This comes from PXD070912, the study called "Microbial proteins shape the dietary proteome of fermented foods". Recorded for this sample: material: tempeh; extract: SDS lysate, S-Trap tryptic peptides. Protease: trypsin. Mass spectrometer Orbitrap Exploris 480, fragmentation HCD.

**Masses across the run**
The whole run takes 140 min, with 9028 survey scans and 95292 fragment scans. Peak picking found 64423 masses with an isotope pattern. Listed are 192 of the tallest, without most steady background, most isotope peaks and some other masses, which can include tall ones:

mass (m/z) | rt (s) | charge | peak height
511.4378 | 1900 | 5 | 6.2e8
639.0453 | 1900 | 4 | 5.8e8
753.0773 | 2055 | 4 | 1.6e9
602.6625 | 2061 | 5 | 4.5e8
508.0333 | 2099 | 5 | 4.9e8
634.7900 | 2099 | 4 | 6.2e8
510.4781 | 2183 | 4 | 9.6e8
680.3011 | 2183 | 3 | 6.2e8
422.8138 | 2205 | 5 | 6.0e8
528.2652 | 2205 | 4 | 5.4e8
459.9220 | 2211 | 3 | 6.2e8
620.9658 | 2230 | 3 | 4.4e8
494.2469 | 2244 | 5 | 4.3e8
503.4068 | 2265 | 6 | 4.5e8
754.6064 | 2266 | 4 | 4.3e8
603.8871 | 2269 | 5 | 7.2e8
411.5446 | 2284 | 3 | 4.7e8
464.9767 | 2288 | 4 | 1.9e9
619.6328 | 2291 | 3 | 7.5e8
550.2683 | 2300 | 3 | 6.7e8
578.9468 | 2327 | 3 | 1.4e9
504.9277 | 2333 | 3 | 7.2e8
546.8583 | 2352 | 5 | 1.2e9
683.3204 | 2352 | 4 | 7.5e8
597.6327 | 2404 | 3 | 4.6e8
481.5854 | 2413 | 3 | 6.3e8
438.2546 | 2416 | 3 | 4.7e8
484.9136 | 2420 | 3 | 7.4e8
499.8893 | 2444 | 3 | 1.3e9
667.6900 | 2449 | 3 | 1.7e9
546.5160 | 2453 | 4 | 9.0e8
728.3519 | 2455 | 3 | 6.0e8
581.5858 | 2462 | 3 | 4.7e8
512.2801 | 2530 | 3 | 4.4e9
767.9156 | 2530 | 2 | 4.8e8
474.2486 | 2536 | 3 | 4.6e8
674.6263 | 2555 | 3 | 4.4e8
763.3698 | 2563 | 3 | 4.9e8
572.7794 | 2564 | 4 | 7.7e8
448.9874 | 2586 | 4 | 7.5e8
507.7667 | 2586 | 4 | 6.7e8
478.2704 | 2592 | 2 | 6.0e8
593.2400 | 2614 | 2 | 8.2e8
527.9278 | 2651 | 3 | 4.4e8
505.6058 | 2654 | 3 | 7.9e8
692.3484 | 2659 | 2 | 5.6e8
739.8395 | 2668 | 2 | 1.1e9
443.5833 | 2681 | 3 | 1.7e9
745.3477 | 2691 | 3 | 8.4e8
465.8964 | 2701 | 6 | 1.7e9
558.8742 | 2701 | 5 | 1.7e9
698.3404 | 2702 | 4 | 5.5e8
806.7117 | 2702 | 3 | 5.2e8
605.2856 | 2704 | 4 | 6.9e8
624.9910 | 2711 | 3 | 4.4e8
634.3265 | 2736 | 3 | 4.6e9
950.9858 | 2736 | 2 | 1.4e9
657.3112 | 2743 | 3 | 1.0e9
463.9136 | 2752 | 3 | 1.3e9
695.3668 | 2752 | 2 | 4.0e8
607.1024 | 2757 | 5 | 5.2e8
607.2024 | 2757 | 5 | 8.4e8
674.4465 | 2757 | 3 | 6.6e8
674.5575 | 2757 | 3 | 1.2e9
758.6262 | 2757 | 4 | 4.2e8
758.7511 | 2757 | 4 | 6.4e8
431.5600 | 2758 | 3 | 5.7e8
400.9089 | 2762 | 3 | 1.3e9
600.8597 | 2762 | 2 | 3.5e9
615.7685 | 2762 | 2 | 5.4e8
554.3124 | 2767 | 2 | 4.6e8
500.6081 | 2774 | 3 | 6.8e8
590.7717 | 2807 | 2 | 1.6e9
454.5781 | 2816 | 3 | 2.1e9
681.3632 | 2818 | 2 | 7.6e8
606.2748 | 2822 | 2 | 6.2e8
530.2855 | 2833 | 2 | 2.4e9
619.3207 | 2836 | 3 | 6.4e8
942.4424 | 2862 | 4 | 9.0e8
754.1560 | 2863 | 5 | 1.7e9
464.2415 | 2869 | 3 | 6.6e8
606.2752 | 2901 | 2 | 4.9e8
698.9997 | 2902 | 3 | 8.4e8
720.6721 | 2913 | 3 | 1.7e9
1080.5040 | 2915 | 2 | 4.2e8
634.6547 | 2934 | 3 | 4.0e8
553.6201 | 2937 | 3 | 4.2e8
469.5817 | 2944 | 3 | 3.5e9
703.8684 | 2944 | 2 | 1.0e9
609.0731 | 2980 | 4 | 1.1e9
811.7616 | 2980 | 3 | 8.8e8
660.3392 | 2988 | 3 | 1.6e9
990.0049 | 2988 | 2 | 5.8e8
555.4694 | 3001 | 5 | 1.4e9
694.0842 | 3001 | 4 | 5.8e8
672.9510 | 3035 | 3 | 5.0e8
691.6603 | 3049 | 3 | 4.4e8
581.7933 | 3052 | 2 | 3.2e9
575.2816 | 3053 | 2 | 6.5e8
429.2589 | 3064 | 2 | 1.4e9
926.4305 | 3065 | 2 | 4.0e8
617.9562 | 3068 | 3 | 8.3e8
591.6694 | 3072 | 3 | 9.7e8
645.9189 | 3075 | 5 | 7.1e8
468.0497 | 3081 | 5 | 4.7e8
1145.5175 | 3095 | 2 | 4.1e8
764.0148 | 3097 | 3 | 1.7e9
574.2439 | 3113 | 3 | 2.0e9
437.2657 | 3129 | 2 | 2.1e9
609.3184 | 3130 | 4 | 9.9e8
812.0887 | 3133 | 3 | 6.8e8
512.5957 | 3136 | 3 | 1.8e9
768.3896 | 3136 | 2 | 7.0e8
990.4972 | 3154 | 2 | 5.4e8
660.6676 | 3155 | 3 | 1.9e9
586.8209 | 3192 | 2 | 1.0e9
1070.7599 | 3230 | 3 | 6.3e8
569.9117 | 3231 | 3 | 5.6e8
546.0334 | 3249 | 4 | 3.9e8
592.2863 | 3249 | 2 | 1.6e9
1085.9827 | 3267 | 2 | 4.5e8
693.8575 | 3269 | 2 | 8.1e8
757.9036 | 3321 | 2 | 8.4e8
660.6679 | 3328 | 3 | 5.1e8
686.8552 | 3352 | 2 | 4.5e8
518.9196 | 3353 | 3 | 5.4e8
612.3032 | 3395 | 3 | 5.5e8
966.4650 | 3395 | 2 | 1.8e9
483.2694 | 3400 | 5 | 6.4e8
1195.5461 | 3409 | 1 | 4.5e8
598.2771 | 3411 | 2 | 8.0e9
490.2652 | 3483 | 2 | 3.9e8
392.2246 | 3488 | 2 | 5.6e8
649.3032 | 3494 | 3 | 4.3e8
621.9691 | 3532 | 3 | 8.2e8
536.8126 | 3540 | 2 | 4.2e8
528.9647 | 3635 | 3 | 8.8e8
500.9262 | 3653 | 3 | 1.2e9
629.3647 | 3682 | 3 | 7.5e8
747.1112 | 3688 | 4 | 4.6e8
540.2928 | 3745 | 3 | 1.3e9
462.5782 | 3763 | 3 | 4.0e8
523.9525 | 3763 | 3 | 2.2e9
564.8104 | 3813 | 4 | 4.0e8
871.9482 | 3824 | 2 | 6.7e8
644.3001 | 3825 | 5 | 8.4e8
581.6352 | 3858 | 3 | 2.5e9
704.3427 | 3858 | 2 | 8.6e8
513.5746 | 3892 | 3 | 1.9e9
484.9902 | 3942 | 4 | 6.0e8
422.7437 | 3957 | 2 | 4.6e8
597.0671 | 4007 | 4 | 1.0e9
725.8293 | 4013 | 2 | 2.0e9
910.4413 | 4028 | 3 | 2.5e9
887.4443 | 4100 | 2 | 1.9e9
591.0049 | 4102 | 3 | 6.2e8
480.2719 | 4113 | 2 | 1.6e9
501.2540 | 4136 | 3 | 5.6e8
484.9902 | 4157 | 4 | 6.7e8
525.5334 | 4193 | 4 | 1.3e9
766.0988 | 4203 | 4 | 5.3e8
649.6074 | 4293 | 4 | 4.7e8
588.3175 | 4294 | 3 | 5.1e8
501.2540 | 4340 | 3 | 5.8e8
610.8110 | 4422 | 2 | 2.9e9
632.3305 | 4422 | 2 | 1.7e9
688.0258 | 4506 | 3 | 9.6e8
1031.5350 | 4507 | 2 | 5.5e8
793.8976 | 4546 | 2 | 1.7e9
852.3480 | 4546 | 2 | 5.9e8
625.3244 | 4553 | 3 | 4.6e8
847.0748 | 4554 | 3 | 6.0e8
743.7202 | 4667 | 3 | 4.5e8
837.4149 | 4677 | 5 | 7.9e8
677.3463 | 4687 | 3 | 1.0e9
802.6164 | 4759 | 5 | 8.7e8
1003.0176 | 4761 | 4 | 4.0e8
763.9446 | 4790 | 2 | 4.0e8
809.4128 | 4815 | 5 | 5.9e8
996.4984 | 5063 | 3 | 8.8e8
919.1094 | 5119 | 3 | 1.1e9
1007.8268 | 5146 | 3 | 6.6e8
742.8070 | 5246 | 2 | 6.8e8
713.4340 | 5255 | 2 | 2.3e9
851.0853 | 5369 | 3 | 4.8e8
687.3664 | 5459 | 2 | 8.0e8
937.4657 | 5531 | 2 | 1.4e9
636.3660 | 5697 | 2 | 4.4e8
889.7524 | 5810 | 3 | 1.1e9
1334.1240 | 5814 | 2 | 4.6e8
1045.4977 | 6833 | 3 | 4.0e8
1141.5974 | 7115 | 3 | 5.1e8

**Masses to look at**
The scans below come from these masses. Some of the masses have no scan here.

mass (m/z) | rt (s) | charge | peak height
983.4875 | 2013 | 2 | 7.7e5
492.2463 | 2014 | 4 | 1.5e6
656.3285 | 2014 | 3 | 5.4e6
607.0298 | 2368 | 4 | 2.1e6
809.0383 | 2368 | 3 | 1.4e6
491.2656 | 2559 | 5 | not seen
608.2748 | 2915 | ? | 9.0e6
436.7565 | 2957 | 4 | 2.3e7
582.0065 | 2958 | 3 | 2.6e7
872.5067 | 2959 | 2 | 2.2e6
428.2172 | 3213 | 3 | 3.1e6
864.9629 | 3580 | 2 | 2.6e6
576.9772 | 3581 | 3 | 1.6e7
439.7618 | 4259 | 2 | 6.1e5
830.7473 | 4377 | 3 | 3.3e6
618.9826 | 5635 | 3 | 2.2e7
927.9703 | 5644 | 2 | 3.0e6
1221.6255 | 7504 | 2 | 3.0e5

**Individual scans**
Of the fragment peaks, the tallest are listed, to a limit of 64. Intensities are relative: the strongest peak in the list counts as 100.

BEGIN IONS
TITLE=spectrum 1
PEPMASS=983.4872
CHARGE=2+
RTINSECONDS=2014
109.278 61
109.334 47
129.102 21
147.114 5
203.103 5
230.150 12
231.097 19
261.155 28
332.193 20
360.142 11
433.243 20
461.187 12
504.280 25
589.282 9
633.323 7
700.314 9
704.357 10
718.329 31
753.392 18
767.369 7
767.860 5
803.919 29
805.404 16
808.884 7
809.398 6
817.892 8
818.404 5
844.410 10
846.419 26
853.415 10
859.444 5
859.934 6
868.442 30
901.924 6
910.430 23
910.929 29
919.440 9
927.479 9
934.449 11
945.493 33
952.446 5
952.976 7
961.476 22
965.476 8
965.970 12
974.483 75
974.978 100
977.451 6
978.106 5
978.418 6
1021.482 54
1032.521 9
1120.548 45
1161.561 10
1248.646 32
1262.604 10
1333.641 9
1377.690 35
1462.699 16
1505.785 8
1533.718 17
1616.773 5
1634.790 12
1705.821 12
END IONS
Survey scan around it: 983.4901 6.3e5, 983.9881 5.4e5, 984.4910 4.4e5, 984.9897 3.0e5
Proposed sequence: TEETKEKVSETAEATANK
ID confidence: 99%
Annotation: y1+ = 147.114, y2+ = 261.155, y3+ = 332.193, y4+ = 433.243, y5+ = 504.280, y6+ = 633.323, y7+ = 704.357, y8+ = 805.404, y9+ = 934.449, y10+ = 1021.482, y11+ = 1120.548, y12+ = 1248.646, y13+ = 1377.690, y14+ = 1505.785, y14++ = 753.392, y15++ = 803.919, y16++ = 868.442, b2+ = 231.097, b3+ = 360.142, b4+ = 461.187, b5+ = 589.282, b6+ = 718.329, b7+ = 846.419, b8+ = 945.493, b9+ = 1032.521, b10+ = 1161.561, b11+ = 1262.604, b12+ = 1333.641, b13+ = 1462.699, b14+ = 1533.718, b14++ = 767.369, b15+ = 1634.790, b15++ = 817.892, b16+ = 1705.821, b16++ = 853.415, b17++ = 910.430, y1-H2O+ = 129.102, y16-H2O++ = 859.444, y16-NH3++ = 859.934, b6-H2O+ = 700.314, b8-H2O+ = 927.479, b15-H2O+ = 1616.773, b15-H2O++ = 808.884, b16-H2O++ = 844.410, b17-NH3++ = 901.924, a2+ = 203.103, precursor-H2O++ = 974.483, precursor-NH3++ = 974.978, TK internal = 230.150, b17++ isotope = 910.929

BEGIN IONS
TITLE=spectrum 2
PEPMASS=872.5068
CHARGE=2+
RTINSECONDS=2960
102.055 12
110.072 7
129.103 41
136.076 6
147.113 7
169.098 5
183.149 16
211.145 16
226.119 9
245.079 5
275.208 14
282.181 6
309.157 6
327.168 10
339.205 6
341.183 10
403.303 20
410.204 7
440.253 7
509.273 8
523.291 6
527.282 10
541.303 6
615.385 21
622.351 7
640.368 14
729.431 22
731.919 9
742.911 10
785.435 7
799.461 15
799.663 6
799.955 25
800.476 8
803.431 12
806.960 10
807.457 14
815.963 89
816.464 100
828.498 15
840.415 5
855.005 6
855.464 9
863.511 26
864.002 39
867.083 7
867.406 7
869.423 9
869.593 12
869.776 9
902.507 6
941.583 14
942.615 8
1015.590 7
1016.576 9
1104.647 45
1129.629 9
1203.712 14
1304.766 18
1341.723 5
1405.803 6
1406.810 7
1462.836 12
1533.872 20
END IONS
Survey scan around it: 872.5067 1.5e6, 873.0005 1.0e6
Proposed sequence: IPAGTTVYLVNPDKKK
ID confidence: 99%
Annotation: y1+ = 147.113, y2+ = 275.208, y3+ = 403.303, y5+ = 615.385, y6+ = 729.431, y7+ = 828.498, y8+ = 941.583, y9+ = 1104.647, y10+ = 1203.712, y11+ = 1304.766, y12+ = 1405.803, y13+ = 1462.836, y13++ = 731.919, y14+ = 1533.872, y15++ = 815.963, b2+ = 211.145, b3+ = 282.181, b4+ = 339.205, b5+ = 440.253, b6+ = 541.303, b7+ = 640.368, b8+ = 803.431, b10+ = 1015.590, b11+ = 1129.629, b13+ = 1341.723, b15++ = 799.461, y1-H2O+ = 129.103, y15-H2O++ = 806.960, y15-NH3++ = 807.457, b6-H2O+ = 523.291, b7-H2O+ = 622.351, b8-H2O+ = 785.435, a2+ = 183.149, precursor-H2O++ = 863.511, precursor-NH3++ = 864.002, PA internal = 169.098, PAG internal = 226.119, PAGT internal = 327.168, PDK internal = 341.183, PAGTTV internal = 527.282, imm Y = 136.076, b15++ isotope = 799.955, y15++ isotope = 816.464, y12+ isotope = 1406.810

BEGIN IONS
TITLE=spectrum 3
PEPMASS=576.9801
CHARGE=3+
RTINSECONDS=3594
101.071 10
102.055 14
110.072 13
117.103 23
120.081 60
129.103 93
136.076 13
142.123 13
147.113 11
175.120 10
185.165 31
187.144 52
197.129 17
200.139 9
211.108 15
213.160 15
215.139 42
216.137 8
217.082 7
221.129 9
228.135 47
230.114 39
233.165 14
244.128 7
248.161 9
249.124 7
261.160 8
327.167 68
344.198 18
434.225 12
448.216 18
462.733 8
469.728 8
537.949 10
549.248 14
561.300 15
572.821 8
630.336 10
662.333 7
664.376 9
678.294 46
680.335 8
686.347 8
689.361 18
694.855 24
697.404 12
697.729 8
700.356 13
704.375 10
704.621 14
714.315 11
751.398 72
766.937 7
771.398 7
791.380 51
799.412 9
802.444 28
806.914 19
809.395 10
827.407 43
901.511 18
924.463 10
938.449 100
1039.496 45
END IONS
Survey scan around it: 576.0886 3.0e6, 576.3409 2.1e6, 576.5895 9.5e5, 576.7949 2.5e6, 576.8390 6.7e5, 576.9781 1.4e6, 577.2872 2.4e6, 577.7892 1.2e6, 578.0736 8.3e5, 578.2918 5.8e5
Proposed sequence: VQIEDDKVLQISGER
ID confidence: 99%
Annotation: y1+ = 175.120, y4+ = 448.216, y5+ = 561.300, y6+ = 689.361, y7+ = 802.444, y8+ = 901.511, y10++ = 572.821, y11++ = 630.336, y12++ = 694.855, y13++ = 751.398, b2+ = 228.135, y12-NH3++ = 686.347, y14-NH3++ = 806.914, b2-NH3+ = 211.108, b13-H2O++ = 704.375, a2+ = 200.139, imm Q = 101.071, imm E = 102.055
Looks chimeric with: ITFLEDGETK/2 at m/z 576.79, with y1+ = 147.113, b2+ = 215.139, y2+ = 248.161, y4+ = 434.225, y6+ = 678.294, y7+ = 791.380, y8+ = 938.449, y9+ = 1039.496

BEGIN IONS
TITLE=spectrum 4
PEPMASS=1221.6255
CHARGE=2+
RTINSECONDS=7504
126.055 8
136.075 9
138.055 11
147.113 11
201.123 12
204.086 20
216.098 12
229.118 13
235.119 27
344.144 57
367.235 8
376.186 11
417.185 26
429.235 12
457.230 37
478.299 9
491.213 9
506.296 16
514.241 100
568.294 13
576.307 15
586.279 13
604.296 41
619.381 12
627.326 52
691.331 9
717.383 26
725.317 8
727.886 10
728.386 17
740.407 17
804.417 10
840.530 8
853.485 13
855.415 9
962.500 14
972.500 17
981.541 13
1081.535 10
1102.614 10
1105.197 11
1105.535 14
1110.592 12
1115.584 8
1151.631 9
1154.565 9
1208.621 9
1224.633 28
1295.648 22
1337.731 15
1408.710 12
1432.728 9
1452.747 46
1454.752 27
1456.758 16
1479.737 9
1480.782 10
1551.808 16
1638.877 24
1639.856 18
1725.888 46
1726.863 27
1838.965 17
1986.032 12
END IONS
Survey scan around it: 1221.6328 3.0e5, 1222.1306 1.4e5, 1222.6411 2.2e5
Proposed sequence: DLDIFLSSVDINEGALLLPHFN
ID confidence: 99%
Annotation: y3+ = 417.185, y4+ = 514.241, y5+ = 627.326, y6+ = 740.407, y7+ = 853.485, y9+ = 981.541, y10+ = 1110.592, y11+ = 1224.633, y12+ = 1337.731, y13+ = 1452.747, y14+ = 1551.808, y16+ = 1725.888, y17+ = 1838.965, y18+ = 1986.032, b2+ = 229.118, b3+ = 344.144, b4+ = 457.230, b5+ = 604.296, b6+ = 717.383, b7+ = 804.417, b10+ = 1105.535, b5-H2O+ = 586.279, b9-H2O+ = 972.500, a2+ = 201.123, a4+ = 429.235, a5+ = 576.307, PH internal = 235.119, DIF internal = 376.186

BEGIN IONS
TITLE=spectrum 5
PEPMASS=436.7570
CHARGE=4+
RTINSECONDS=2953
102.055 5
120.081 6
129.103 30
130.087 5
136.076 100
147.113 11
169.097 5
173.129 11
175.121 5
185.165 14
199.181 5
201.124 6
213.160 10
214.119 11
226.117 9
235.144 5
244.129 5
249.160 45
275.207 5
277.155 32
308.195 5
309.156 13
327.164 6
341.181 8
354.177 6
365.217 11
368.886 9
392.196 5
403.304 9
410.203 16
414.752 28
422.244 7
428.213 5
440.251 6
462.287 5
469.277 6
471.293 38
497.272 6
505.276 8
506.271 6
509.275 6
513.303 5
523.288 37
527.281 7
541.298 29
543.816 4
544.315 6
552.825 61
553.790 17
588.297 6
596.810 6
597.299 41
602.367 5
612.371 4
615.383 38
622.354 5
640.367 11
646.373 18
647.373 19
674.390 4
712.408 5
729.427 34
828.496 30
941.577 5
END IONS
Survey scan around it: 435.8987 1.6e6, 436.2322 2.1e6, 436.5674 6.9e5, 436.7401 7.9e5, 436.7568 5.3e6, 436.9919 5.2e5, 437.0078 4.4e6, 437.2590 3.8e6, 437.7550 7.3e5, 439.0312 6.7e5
Same neutral mass as scan 2, in a different charge state and at about the same time. Recurring here: that scan's b7+, y1+, y2+, y3+, y5+, y6+, y7+ and y8+.
Proposed sequence: IPAGTTVYLVNPDKKK
ID confidence: 99%
Annotation: y1+ = 147.113, y2+ = 275.207, y3+ = 403.304, y5+ = 615.383, y5++ = 308.195, y6+ = 729.427, y6++ = 365.217, y7+ = 828.496, y7++ = 414.752, y8+ = 941.577, y8++ = 471.293, y9++ = 552.825, y9+++ = 368.886, y12+++ = 469.277, y15+++ = 544.315, b5+ = 440.251, b6+ = 541.298, b7+ = 640.367, y1-H2O+ = 129.103, y1-NH3+ = 130.087, y8-H2O++ = 462.287, y9-H2O++ = 543.816, b5-H2O+ = 422.244, b6-H2O+ = 523.288, b7-H2O+ = 622.354, a6+ = 513.303, a7+ = 612.371, PA internal = 169.097, TV-CO internal = 173.129, LV-CO internal = 185.165, TV internal = 201.124, LV internal = 213.160, VN internal = 214.119, PAG internal = 226.117, DK internal = 244.129, YL-CO internal = 249.160, YL internal = 277.155, PDK internal = 341.181, PAGTT internal = 428.213, PAGTTV internal = 527.281, imm Y = 136.076

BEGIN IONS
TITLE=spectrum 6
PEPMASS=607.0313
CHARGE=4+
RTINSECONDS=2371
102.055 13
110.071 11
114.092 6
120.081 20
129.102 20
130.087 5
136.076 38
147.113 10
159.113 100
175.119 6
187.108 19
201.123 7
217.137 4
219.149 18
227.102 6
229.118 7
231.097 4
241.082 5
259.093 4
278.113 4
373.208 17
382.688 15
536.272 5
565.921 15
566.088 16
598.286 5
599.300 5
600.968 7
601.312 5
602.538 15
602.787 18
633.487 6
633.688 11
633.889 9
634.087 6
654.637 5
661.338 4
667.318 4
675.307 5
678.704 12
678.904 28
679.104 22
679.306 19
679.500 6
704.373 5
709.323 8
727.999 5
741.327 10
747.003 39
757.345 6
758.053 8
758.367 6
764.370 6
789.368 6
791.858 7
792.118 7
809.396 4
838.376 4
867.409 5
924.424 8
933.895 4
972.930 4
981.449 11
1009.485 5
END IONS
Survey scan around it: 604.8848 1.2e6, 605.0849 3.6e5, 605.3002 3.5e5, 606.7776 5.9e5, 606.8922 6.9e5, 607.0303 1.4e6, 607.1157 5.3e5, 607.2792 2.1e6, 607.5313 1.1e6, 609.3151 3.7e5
Proposed sequence: SVGGYNDDTNKQHDTTGVYPEK
ID confidence: 90%
Annotation: y1+ = 147.113, y3+ = 373.208, y4+ = 536.272, y9+ = 1009.485, y14++ = 809.396, y16++ = 924.424, y17++ = 981.449, y17+++ = 654.637, y19+++ = 727.999, y20+++ = 747.003, b2+ = 187.108, y1-H2O+ = 129.102, y1-NH3+ = 130.087, y17-NH3++ = 972.930, a2+ = 159.113, GGY internal = 278.113, imm E = 102.055, imm H = 110.071, imm Y = 136.076

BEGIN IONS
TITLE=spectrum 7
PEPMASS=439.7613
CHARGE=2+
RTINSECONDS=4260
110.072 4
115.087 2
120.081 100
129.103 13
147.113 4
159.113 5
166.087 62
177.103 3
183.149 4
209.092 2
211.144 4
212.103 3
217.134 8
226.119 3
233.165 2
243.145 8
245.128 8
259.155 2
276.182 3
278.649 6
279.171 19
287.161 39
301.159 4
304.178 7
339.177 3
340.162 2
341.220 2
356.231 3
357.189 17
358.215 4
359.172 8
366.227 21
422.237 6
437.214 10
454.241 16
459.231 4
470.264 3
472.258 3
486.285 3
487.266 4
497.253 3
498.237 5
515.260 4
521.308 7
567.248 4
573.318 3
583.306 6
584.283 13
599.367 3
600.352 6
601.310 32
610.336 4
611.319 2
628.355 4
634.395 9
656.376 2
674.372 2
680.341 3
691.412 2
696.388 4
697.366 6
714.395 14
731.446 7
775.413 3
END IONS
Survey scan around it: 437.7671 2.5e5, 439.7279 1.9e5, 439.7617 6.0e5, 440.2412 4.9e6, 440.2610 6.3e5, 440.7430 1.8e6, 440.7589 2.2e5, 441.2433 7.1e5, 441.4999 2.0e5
Proposed sequence: FPLVFQK
ID confidence: 50%
Annotation: y1+ = 147.113, y3+ = 422.237, y4+ = 521.308, y5+ = 634.395, y6+ = 731.446, y6++ = 366.227, b2+ = 245.128, b3+ = 358.215, y1-H2O+ = 129.103, b6-H2O+ = 714.395, a2+ = 217.134, imm F = 120.081

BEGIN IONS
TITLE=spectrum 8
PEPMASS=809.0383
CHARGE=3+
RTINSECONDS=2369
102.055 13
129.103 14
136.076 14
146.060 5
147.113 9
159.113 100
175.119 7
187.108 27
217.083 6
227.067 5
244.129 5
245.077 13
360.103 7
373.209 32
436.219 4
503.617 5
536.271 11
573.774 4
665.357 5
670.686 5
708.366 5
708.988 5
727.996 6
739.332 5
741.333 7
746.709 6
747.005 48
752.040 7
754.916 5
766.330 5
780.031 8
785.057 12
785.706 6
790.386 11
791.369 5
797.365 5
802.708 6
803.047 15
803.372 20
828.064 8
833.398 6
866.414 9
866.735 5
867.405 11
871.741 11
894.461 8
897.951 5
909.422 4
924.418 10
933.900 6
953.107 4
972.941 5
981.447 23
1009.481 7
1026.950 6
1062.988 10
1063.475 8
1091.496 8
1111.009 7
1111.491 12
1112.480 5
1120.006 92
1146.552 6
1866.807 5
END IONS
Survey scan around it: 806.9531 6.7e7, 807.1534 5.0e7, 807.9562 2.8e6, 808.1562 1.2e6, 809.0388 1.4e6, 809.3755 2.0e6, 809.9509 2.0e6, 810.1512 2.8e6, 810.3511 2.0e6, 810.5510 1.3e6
Same neutral mass as scan 6, in a different charge state and at about the same time. Recurring here: scan 6's y1+, y3+, y4+, y9+, y16++, y17++, y19+++ and y20+++.
Proposed sequence: SVGGYNDDTNKQHDTTGVYPEK
ID confidence: 99%
Annotation: y1+ = 147.113, y3+ = 373.209, y4+ = 536.271, y8+ = 894.461, y9+ = 1009.481, y10+ = 1146.552, y10++ = 573.774, y16++ = 924.418, y17++ = 981.447, y18++ = 1062.988, y19++ = 1091.496, y19+++ = 727.996, y20++ = 1120.006, y20+++ = 747.005, y21+++ = 780.031, b2+ = 187.108, b3+ = 244.129, b14++ = 766.330, b19++ = 1026.950, y1-H2O+ = 129.103, y17-NH3++ = 972.941, y20-H2O++ = 1111.009, y20-NH3++ = 1111.491, a2+ = 159.113, precursor-H2O+++ = 803.047, precursor-NH3+++ = 803.372, DT internal = 217.083, imm E = 102.055, imm Y = 136.076

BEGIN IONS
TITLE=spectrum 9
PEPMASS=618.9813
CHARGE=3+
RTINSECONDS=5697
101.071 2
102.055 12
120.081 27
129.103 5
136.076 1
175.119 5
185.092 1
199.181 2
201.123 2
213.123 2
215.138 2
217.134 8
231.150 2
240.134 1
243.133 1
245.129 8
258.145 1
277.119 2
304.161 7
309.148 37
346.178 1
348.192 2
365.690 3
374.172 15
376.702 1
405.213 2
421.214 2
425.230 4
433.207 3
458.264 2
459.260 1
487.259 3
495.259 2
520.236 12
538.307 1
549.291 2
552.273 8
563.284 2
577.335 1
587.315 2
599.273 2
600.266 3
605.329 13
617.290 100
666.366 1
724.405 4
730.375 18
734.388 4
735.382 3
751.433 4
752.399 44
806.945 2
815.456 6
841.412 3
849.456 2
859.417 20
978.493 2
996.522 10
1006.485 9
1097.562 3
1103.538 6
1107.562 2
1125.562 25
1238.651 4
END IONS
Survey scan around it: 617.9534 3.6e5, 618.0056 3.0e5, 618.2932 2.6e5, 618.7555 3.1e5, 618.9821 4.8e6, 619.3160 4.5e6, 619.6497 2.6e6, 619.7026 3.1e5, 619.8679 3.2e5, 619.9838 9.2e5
Proposed sequence: KESLFFPFELPSEER
ID confidence: 99%
Annotation: y1+ = 175.119, y2+ = 304.161, y3+ = 433.207, y4+ = 520.236, y5+ = 617.290, y5++ = 309.148, y6+ = 730.375, y6++ = 365.690, y7+ = 859.417, y8+ = 1006.485, y9+ = 1103.538, y9++ = 552.273, b2+ = 258.145, b4+ = 458.264, b5+ = 605.329, b6+ = 752.399, b6++ = 376.702, b7+ = 849.456, b7++ = 425.230, b8+ = 996.522, b9+ = 1125.562, b9++ = 563.284, b10+ = 1238.651, y5-H2O+ = 599.273, y5-NH3+ = 600.266, y7-H2O+ = 841.412, b2-H2O+ = 240.134, b5-H2O+ = 587.315, b6-H2O+ = 734.388, b9-H2O+ = 1107.562, a5+ = 577.335, a6+ = 724.405, a9+ = 1097.562, PS internal = 185.092, SL internal = 201.123, EL-CO internal = 215.138, FP-CO internal = 217.134, EL internal = 243.133, FP internal = 245.129, FE internal = 277.119, SLF internal = 348.192, PFE internal = 374.172, PFEL internal = 487.259, SLFF internal = 495.259, imm E = 102.055, imm F = 120.081

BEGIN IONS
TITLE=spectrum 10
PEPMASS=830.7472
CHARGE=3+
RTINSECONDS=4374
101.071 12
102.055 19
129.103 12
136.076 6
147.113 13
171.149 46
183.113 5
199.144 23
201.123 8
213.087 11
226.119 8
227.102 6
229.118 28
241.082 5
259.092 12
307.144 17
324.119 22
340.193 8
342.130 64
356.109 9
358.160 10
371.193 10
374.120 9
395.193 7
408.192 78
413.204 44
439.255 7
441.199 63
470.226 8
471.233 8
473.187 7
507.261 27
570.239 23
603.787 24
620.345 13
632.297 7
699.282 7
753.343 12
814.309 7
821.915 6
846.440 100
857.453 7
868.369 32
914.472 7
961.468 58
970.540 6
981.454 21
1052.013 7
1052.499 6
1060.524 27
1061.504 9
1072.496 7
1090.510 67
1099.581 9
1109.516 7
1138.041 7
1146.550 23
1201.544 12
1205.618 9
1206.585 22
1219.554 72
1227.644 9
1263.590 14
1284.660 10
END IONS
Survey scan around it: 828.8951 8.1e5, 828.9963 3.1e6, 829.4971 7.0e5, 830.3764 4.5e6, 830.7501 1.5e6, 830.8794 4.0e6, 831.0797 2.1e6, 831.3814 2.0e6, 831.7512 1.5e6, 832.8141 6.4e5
Proposed sequence: VVGDPFKGGIEQGPQIDSDQFEK
ID confidence: 99%
Annotation: y1+ = 147.113, y6+ = 753.343, y7+ = 868.369, y8+ = 981.454, y9+ = 1109.516, y10++ = 603.787, y11+ = 1263.590, y11++ = 632.297, y19++ = 1060.524, y21++ = 1146.550, b2+ = 199.144, b4+ = 371.193, b9+ = 857.453, b10+ = 970.540, b11+ = 1099.581, b12+ = 1227.644, b13+ = 1284.660, y1-H2O+ = 129.103, y19-NH3++ = 1052.013, y21-NH3++ = 1138.041, b19-H2O++ = 961.468, a2+ = 171.149, imm Q = 101.071, imm E = 102.055

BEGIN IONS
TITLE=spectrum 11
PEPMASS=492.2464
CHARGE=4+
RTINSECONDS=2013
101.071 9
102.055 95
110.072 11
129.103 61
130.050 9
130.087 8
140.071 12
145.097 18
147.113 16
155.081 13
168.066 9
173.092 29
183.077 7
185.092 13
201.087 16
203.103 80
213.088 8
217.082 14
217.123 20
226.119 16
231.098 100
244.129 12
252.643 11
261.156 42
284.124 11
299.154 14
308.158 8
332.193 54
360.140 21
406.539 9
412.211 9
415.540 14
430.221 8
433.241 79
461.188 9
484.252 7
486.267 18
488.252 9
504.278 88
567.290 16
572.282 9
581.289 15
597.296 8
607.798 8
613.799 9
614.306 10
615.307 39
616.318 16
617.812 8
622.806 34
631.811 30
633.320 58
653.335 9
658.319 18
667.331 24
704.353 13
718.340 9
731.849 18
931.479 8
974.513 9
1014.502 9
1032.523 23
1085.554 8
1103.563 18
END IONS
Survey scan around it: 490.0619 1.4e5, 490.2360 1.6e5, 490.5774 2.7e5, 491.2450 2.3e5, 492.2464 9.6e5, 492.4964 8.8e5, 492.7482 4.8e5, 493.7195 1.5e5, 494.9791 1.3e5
The same neutral mass as scan 1, at another charge and at about the same time. The peaks in common include scan 1's b9+, y1+, y2+, y3+, y4+, y5+, y6+ and y7+.
Proposed sequence: TEETKEKVSETAEATANK
ID confidence: 99%
Annotation: y1+ = 147.113, y2+ = 261.156, y3+ = 332.193, y4+ = 433.241, y4++ = 217.123, y5+ = 504.278, y5++ = 252.643, y6+ = 633.320, y7+ = 704.353, b2+ = 231.098, b3+ = 360.140, b4+ = 461.188, b9+ = 1032.523, b10++ = 581.289, b11++ = 631.811, b12++ = 667.331, b13++ = 731.849, y1-H2O+ = 129.103, y1-NH3+ = 130.087, y2-NH3+ = 244.129, y5-H2O+ = 486.267, y6-H2O+ = 615.307, y6-H2O++ = 308.158, y12-NH3++ = 616.318, b2-H2O+ = 213.088, b9-H2O+ = 1014.502, b10-H2O++ = 572.282, b11-H2O++ = 622.806, b12-H2O++ = 658.319, a2+ = 203.103, TA-CO internal = 145.097, TA-H2O internal = 155.081, TA internal = 173.092, AE-H2O internal = 183.077, AE internal = 201.087, SE internal = 217.082, imm E = 102.055

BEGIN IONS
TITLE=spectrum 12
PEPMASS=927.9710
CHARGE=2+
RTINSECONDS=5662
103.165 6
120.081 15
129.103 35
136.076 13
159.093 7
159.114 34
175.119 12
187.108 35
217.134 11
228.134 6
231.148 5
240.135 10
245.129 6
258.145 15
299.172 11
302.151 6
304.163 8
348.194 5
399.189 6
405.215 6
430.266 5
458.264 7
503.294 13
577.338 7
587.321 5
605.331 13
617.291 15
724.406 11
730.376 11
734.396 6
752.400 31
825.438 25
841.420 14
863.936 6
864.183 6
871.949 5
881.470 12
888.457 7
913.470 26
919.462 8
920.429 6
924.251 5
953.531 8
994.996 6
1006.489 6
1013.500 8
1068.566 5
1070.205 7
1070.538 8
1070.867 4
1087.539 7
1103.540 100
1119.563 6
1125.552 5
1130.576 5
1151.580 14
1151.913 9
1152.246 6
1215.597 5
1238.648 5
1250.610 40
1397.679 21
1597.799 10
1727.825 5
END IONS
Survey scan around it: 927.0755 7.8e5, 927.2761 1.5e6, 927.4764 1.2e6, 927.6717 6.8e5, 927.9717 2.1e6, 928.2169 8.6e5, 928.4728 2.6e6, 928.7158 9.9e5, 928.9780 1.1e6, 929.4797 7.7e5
The same neutral mass as scan 9, at another charge. The peaks in common include scan 9's b6+, b10+, y1+, y2+, y5+, y6+, y8+ and y9+.
Proposed sequence: KESLFFPFELPSEER
ID confidence: 99%
Annotation: y1+ = 175.119, y2+ = 304.163, y5+ = 617.291, y6+ = 730.376, y8+ = 1006.489, y9+ = 1103.540, y10+ = 1250.610, y11+ = 1397.679, y13+ = 1597.799, b2+ = 258.145, b4+ = 458.264, b5+ = 605.331, b6+ = 752.400, b10+ = 1238.648, b2-H2O+ = 240.135, b5-H2O+ = 587.321, b6-H2O+ = 734.396, a4+ = 430.266, a5+ = 577.338, a6+ = 724.406, precursor-NH3++ = 919.462, FP-CO internal = 217.134, FP internal = 245.129, SLF internal = 348.194, imm F = 120.081

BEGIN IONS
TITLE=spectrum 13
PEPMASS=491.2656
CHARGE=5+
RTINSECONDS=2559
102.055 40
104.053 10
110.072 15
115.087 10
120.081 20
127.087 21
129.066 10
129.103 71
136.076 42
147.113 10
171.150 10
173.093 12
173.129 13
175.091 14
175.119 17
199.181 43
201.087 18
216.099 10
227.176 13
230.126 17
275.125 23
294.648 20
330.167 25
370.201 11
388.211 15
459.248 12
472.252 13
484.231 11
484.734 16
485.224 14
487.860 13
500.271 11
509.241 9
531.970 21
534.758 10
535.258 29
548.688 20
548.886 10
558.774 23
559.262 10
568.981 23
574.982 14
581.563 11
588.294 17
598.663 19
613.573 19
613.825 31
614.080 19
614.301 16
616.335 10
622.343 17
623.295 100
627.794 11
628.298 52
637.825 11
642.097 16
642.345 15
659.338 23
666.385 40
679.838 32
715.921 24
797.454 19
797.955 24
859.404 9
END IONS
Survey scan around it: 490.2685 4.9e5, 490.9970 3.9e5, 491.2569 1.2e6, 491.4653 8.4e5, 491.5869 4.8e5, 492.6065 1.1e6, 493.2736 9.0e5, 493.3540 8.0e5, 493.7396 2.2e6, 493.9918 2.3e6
Proposed sequence: HHLAEAAEYVGQKTKEVGQKTK
ID confidence: 90%
Annotation: y1+ = 147.113, y12++ = 666.385, y13++ = 715.921, y14++ = 797.454, y14+++ = 531.970, y15+++ = 574.982, y16+++ = 598.663, y17+++ = 622.343, b2+ = 275.125, b3+ = 388.211, b4+ = 459.248, b4++ = 230.126, b5+ = 588.294, b5++ = 294.648, b6++ = 330.167, b8+ = 859.404, y1-H2O+ = 129.103, b3-H2O+ = 370.201, precursor-NH3^5 = 487.860, imm E = 102.055, imm H = 110.072, imm Y = 136.076, y14++ isotope = 797.955

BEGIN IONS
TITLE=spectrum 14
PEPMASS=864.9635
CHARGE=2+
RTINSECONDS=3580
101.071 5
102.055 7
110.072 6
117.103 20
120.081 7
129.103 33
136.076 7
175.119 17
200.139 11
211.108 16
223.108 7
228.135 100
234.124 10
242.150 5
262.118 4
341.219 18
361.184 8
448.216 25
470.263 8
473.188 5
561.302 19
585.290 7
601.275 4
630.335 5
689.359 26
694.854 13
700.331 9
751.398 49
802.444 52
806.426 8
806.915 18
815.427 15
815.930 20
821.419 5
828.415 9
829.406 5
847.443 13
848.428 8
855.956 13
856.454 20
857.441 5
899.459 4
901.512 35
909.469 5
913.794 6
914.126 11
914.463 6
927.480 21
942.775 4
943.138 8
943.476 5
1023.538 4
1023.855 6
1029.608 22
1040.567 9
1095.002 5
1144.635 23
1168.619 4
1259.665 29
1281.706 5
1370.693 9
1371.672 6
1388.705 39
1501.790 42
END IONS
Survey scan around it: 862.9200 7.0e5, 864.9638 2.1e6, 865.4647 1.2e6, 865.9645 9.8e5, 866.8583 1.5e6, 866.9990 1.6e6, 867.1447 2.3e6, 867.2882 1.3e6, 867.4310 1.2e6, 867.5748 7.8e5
The same neutral mass as scan 3, in a different charge state and at about the same time. The peaks in common include that scan's y4+, y5+, y6+, y7+, y8+, y11++, y12++ and y13++.
Proposed sequence: VQIEDDKVLQISGER
ID confidence: 99%
Annotation: y1+ = 175.119, y3+ = 361.184, y4+ = 448.216, y5+ = 561.302, y6+ = 689.359, y7+ = 802.444, y8+ = 901.512, y9+ = 1029.608, y10+ = 1144.635, y11+ = 1259.665, y11++ = 630.335, y12+ = 1388.705, y12++ = 694.854, y13+ = 1501.790, y13++ = 751.398, y14++ = 815.427, b2+ = 228.135, b3+ = 341.219, b4+ = 470.263, b5+ = 585.290, b7+ = 828.415, b8+ = 927.480, b9+ = 1040.567, b10+ = 1168.619, b11+ = 1281.706, y12-H2O+ = 1370.693, y12-NH3+ = 1371.672, y14-H2O++ = 806.426, y14-NH3++ = 806.915, b2-NH3+ = 211.108, b8-H2O+ = 909.469, b9-NH3+ = 1023.538, a2+ = 200.139, precursor-H2O++ = 855.956, precursor-NH3++ = 856.454, QI internal = 242.150, IEDD internal = 473.188, imm Q = 101.071, imm E = 102.055, y14++ isotope = 815.930

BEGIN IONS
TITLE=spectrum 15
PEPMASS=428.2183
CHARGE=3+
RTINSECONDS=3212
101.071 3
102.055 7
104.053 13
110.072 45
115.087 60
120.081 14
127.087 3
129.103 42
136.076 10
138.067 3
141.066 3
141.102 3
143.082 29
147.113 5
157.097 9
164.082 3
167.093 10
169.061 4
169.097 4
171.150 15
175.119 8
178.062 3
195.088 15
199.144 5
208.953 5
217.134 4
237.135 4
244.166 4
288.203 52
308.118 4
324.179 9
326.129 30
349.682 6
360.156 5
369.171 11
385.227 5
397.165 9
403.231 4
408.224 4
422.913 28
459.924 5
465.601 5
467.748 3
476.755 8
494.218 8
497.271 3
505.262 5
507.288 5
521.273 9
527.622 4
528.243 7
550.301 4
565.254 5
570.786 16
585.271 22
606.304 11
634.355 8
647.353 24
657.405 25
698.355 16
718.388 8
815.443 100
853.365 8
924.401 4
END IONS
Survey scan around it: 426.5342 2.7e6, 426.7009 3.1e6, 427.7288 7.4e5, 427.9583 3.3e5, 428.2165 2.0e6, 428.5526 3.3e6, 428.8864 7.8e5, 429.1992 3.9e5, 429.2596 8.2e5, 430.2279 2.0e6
Proposed sequence: AAMGHPAPFDLR
ID confidence: 99%
Annotation: y1+ = 175.119, y2+ = 288.203, y3+ = 403.231, y4+ = 550.301, y5+ = 647.353, y5++ = 324.179, y6+ = 718.388, y7+ = 815.443, y7++ = 408.224, y8++ = 476.755, y9++ = 505.262, y10++ = 570.786, y11++ = 606.304, b2+ = 143.082, b6+ = 565.254, y8-H2O++ = 467.748, a2+ = 115.087, PA-CO internal = 141.102, GH-CO internal = 167.093, PA internal = 169.097, GH internal = 195.088, MGH internal = 326.129, PFD internal = 360.156, AMGH internal = 397.165, PAPFD internal = 528.243, imm M = 104.053, imm H = 110.072, imm F = 120.081

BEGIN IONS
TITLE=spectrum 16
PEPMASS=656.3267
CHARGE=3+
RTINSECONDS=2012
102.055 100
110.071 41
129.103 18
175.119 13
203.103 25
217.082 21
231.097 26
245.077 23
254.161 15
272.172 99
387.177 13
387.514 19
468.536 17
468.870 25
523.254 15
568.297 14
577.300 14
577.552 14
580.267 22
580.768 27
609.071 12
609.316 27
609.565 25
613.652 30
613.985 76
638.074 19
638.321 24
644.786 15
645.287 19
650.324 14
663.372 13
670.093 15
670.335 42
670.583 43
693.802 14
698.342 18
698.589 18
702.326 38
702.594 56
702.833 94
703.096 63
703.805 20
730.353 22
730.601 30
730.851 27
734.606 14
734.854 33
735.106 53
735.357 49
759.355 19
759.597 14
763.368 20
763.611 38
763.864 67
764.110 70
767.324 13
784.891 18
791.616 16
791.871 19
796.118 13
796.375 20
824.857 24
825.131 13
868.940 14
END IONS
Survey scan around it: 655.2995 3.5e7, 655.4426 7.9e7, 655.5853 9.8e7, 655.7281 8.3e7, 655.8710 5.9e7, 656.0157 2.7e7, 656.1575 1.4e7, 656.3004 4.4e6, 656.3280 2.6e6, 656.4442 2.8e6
Proposed sequence: no confident match

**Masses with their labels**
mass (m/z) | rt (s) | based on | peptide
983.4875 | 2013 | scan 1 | TEETKEKVSETAEATANK
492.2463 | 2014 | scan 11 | TEETKEKVSETAEATANK
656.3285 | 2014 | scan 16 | unknown
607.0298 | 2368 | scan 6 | SVGGYNDDTNKQHDTTGVYPEK
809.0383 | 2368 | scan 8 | SVGGYNDDTNKQHDTTGVYPEK
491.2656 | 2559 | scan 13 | HHLAEAAEYVGQKTKEVGQKTK
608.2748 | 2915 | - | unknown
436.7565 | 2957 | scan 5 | IPAGTTVYLVNPDKKK
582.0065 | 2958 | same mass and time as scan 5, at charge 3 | IPAGTTVYLVNPDKKK
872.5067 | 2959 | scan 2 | IPAGTTVYLVNPDKKK
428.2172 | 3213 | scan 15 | AAMGHPAPFDLR
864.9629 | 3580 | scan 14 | VQIEDDKVLQISGER
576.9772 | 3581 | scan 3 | VQIEDDKVLQISGER
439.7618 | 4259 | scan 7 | FPLVFQK (only a guess)
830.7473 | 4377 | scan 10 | VVGDPFKGGIEQGPQIDSDQFEK
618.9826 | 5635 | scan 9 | KESLFFPFELPSEER
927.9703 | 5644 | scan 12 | KESLFFPFELPSEER
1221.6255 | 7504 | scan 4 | DLDIFLSSVDINEGALLLPHFN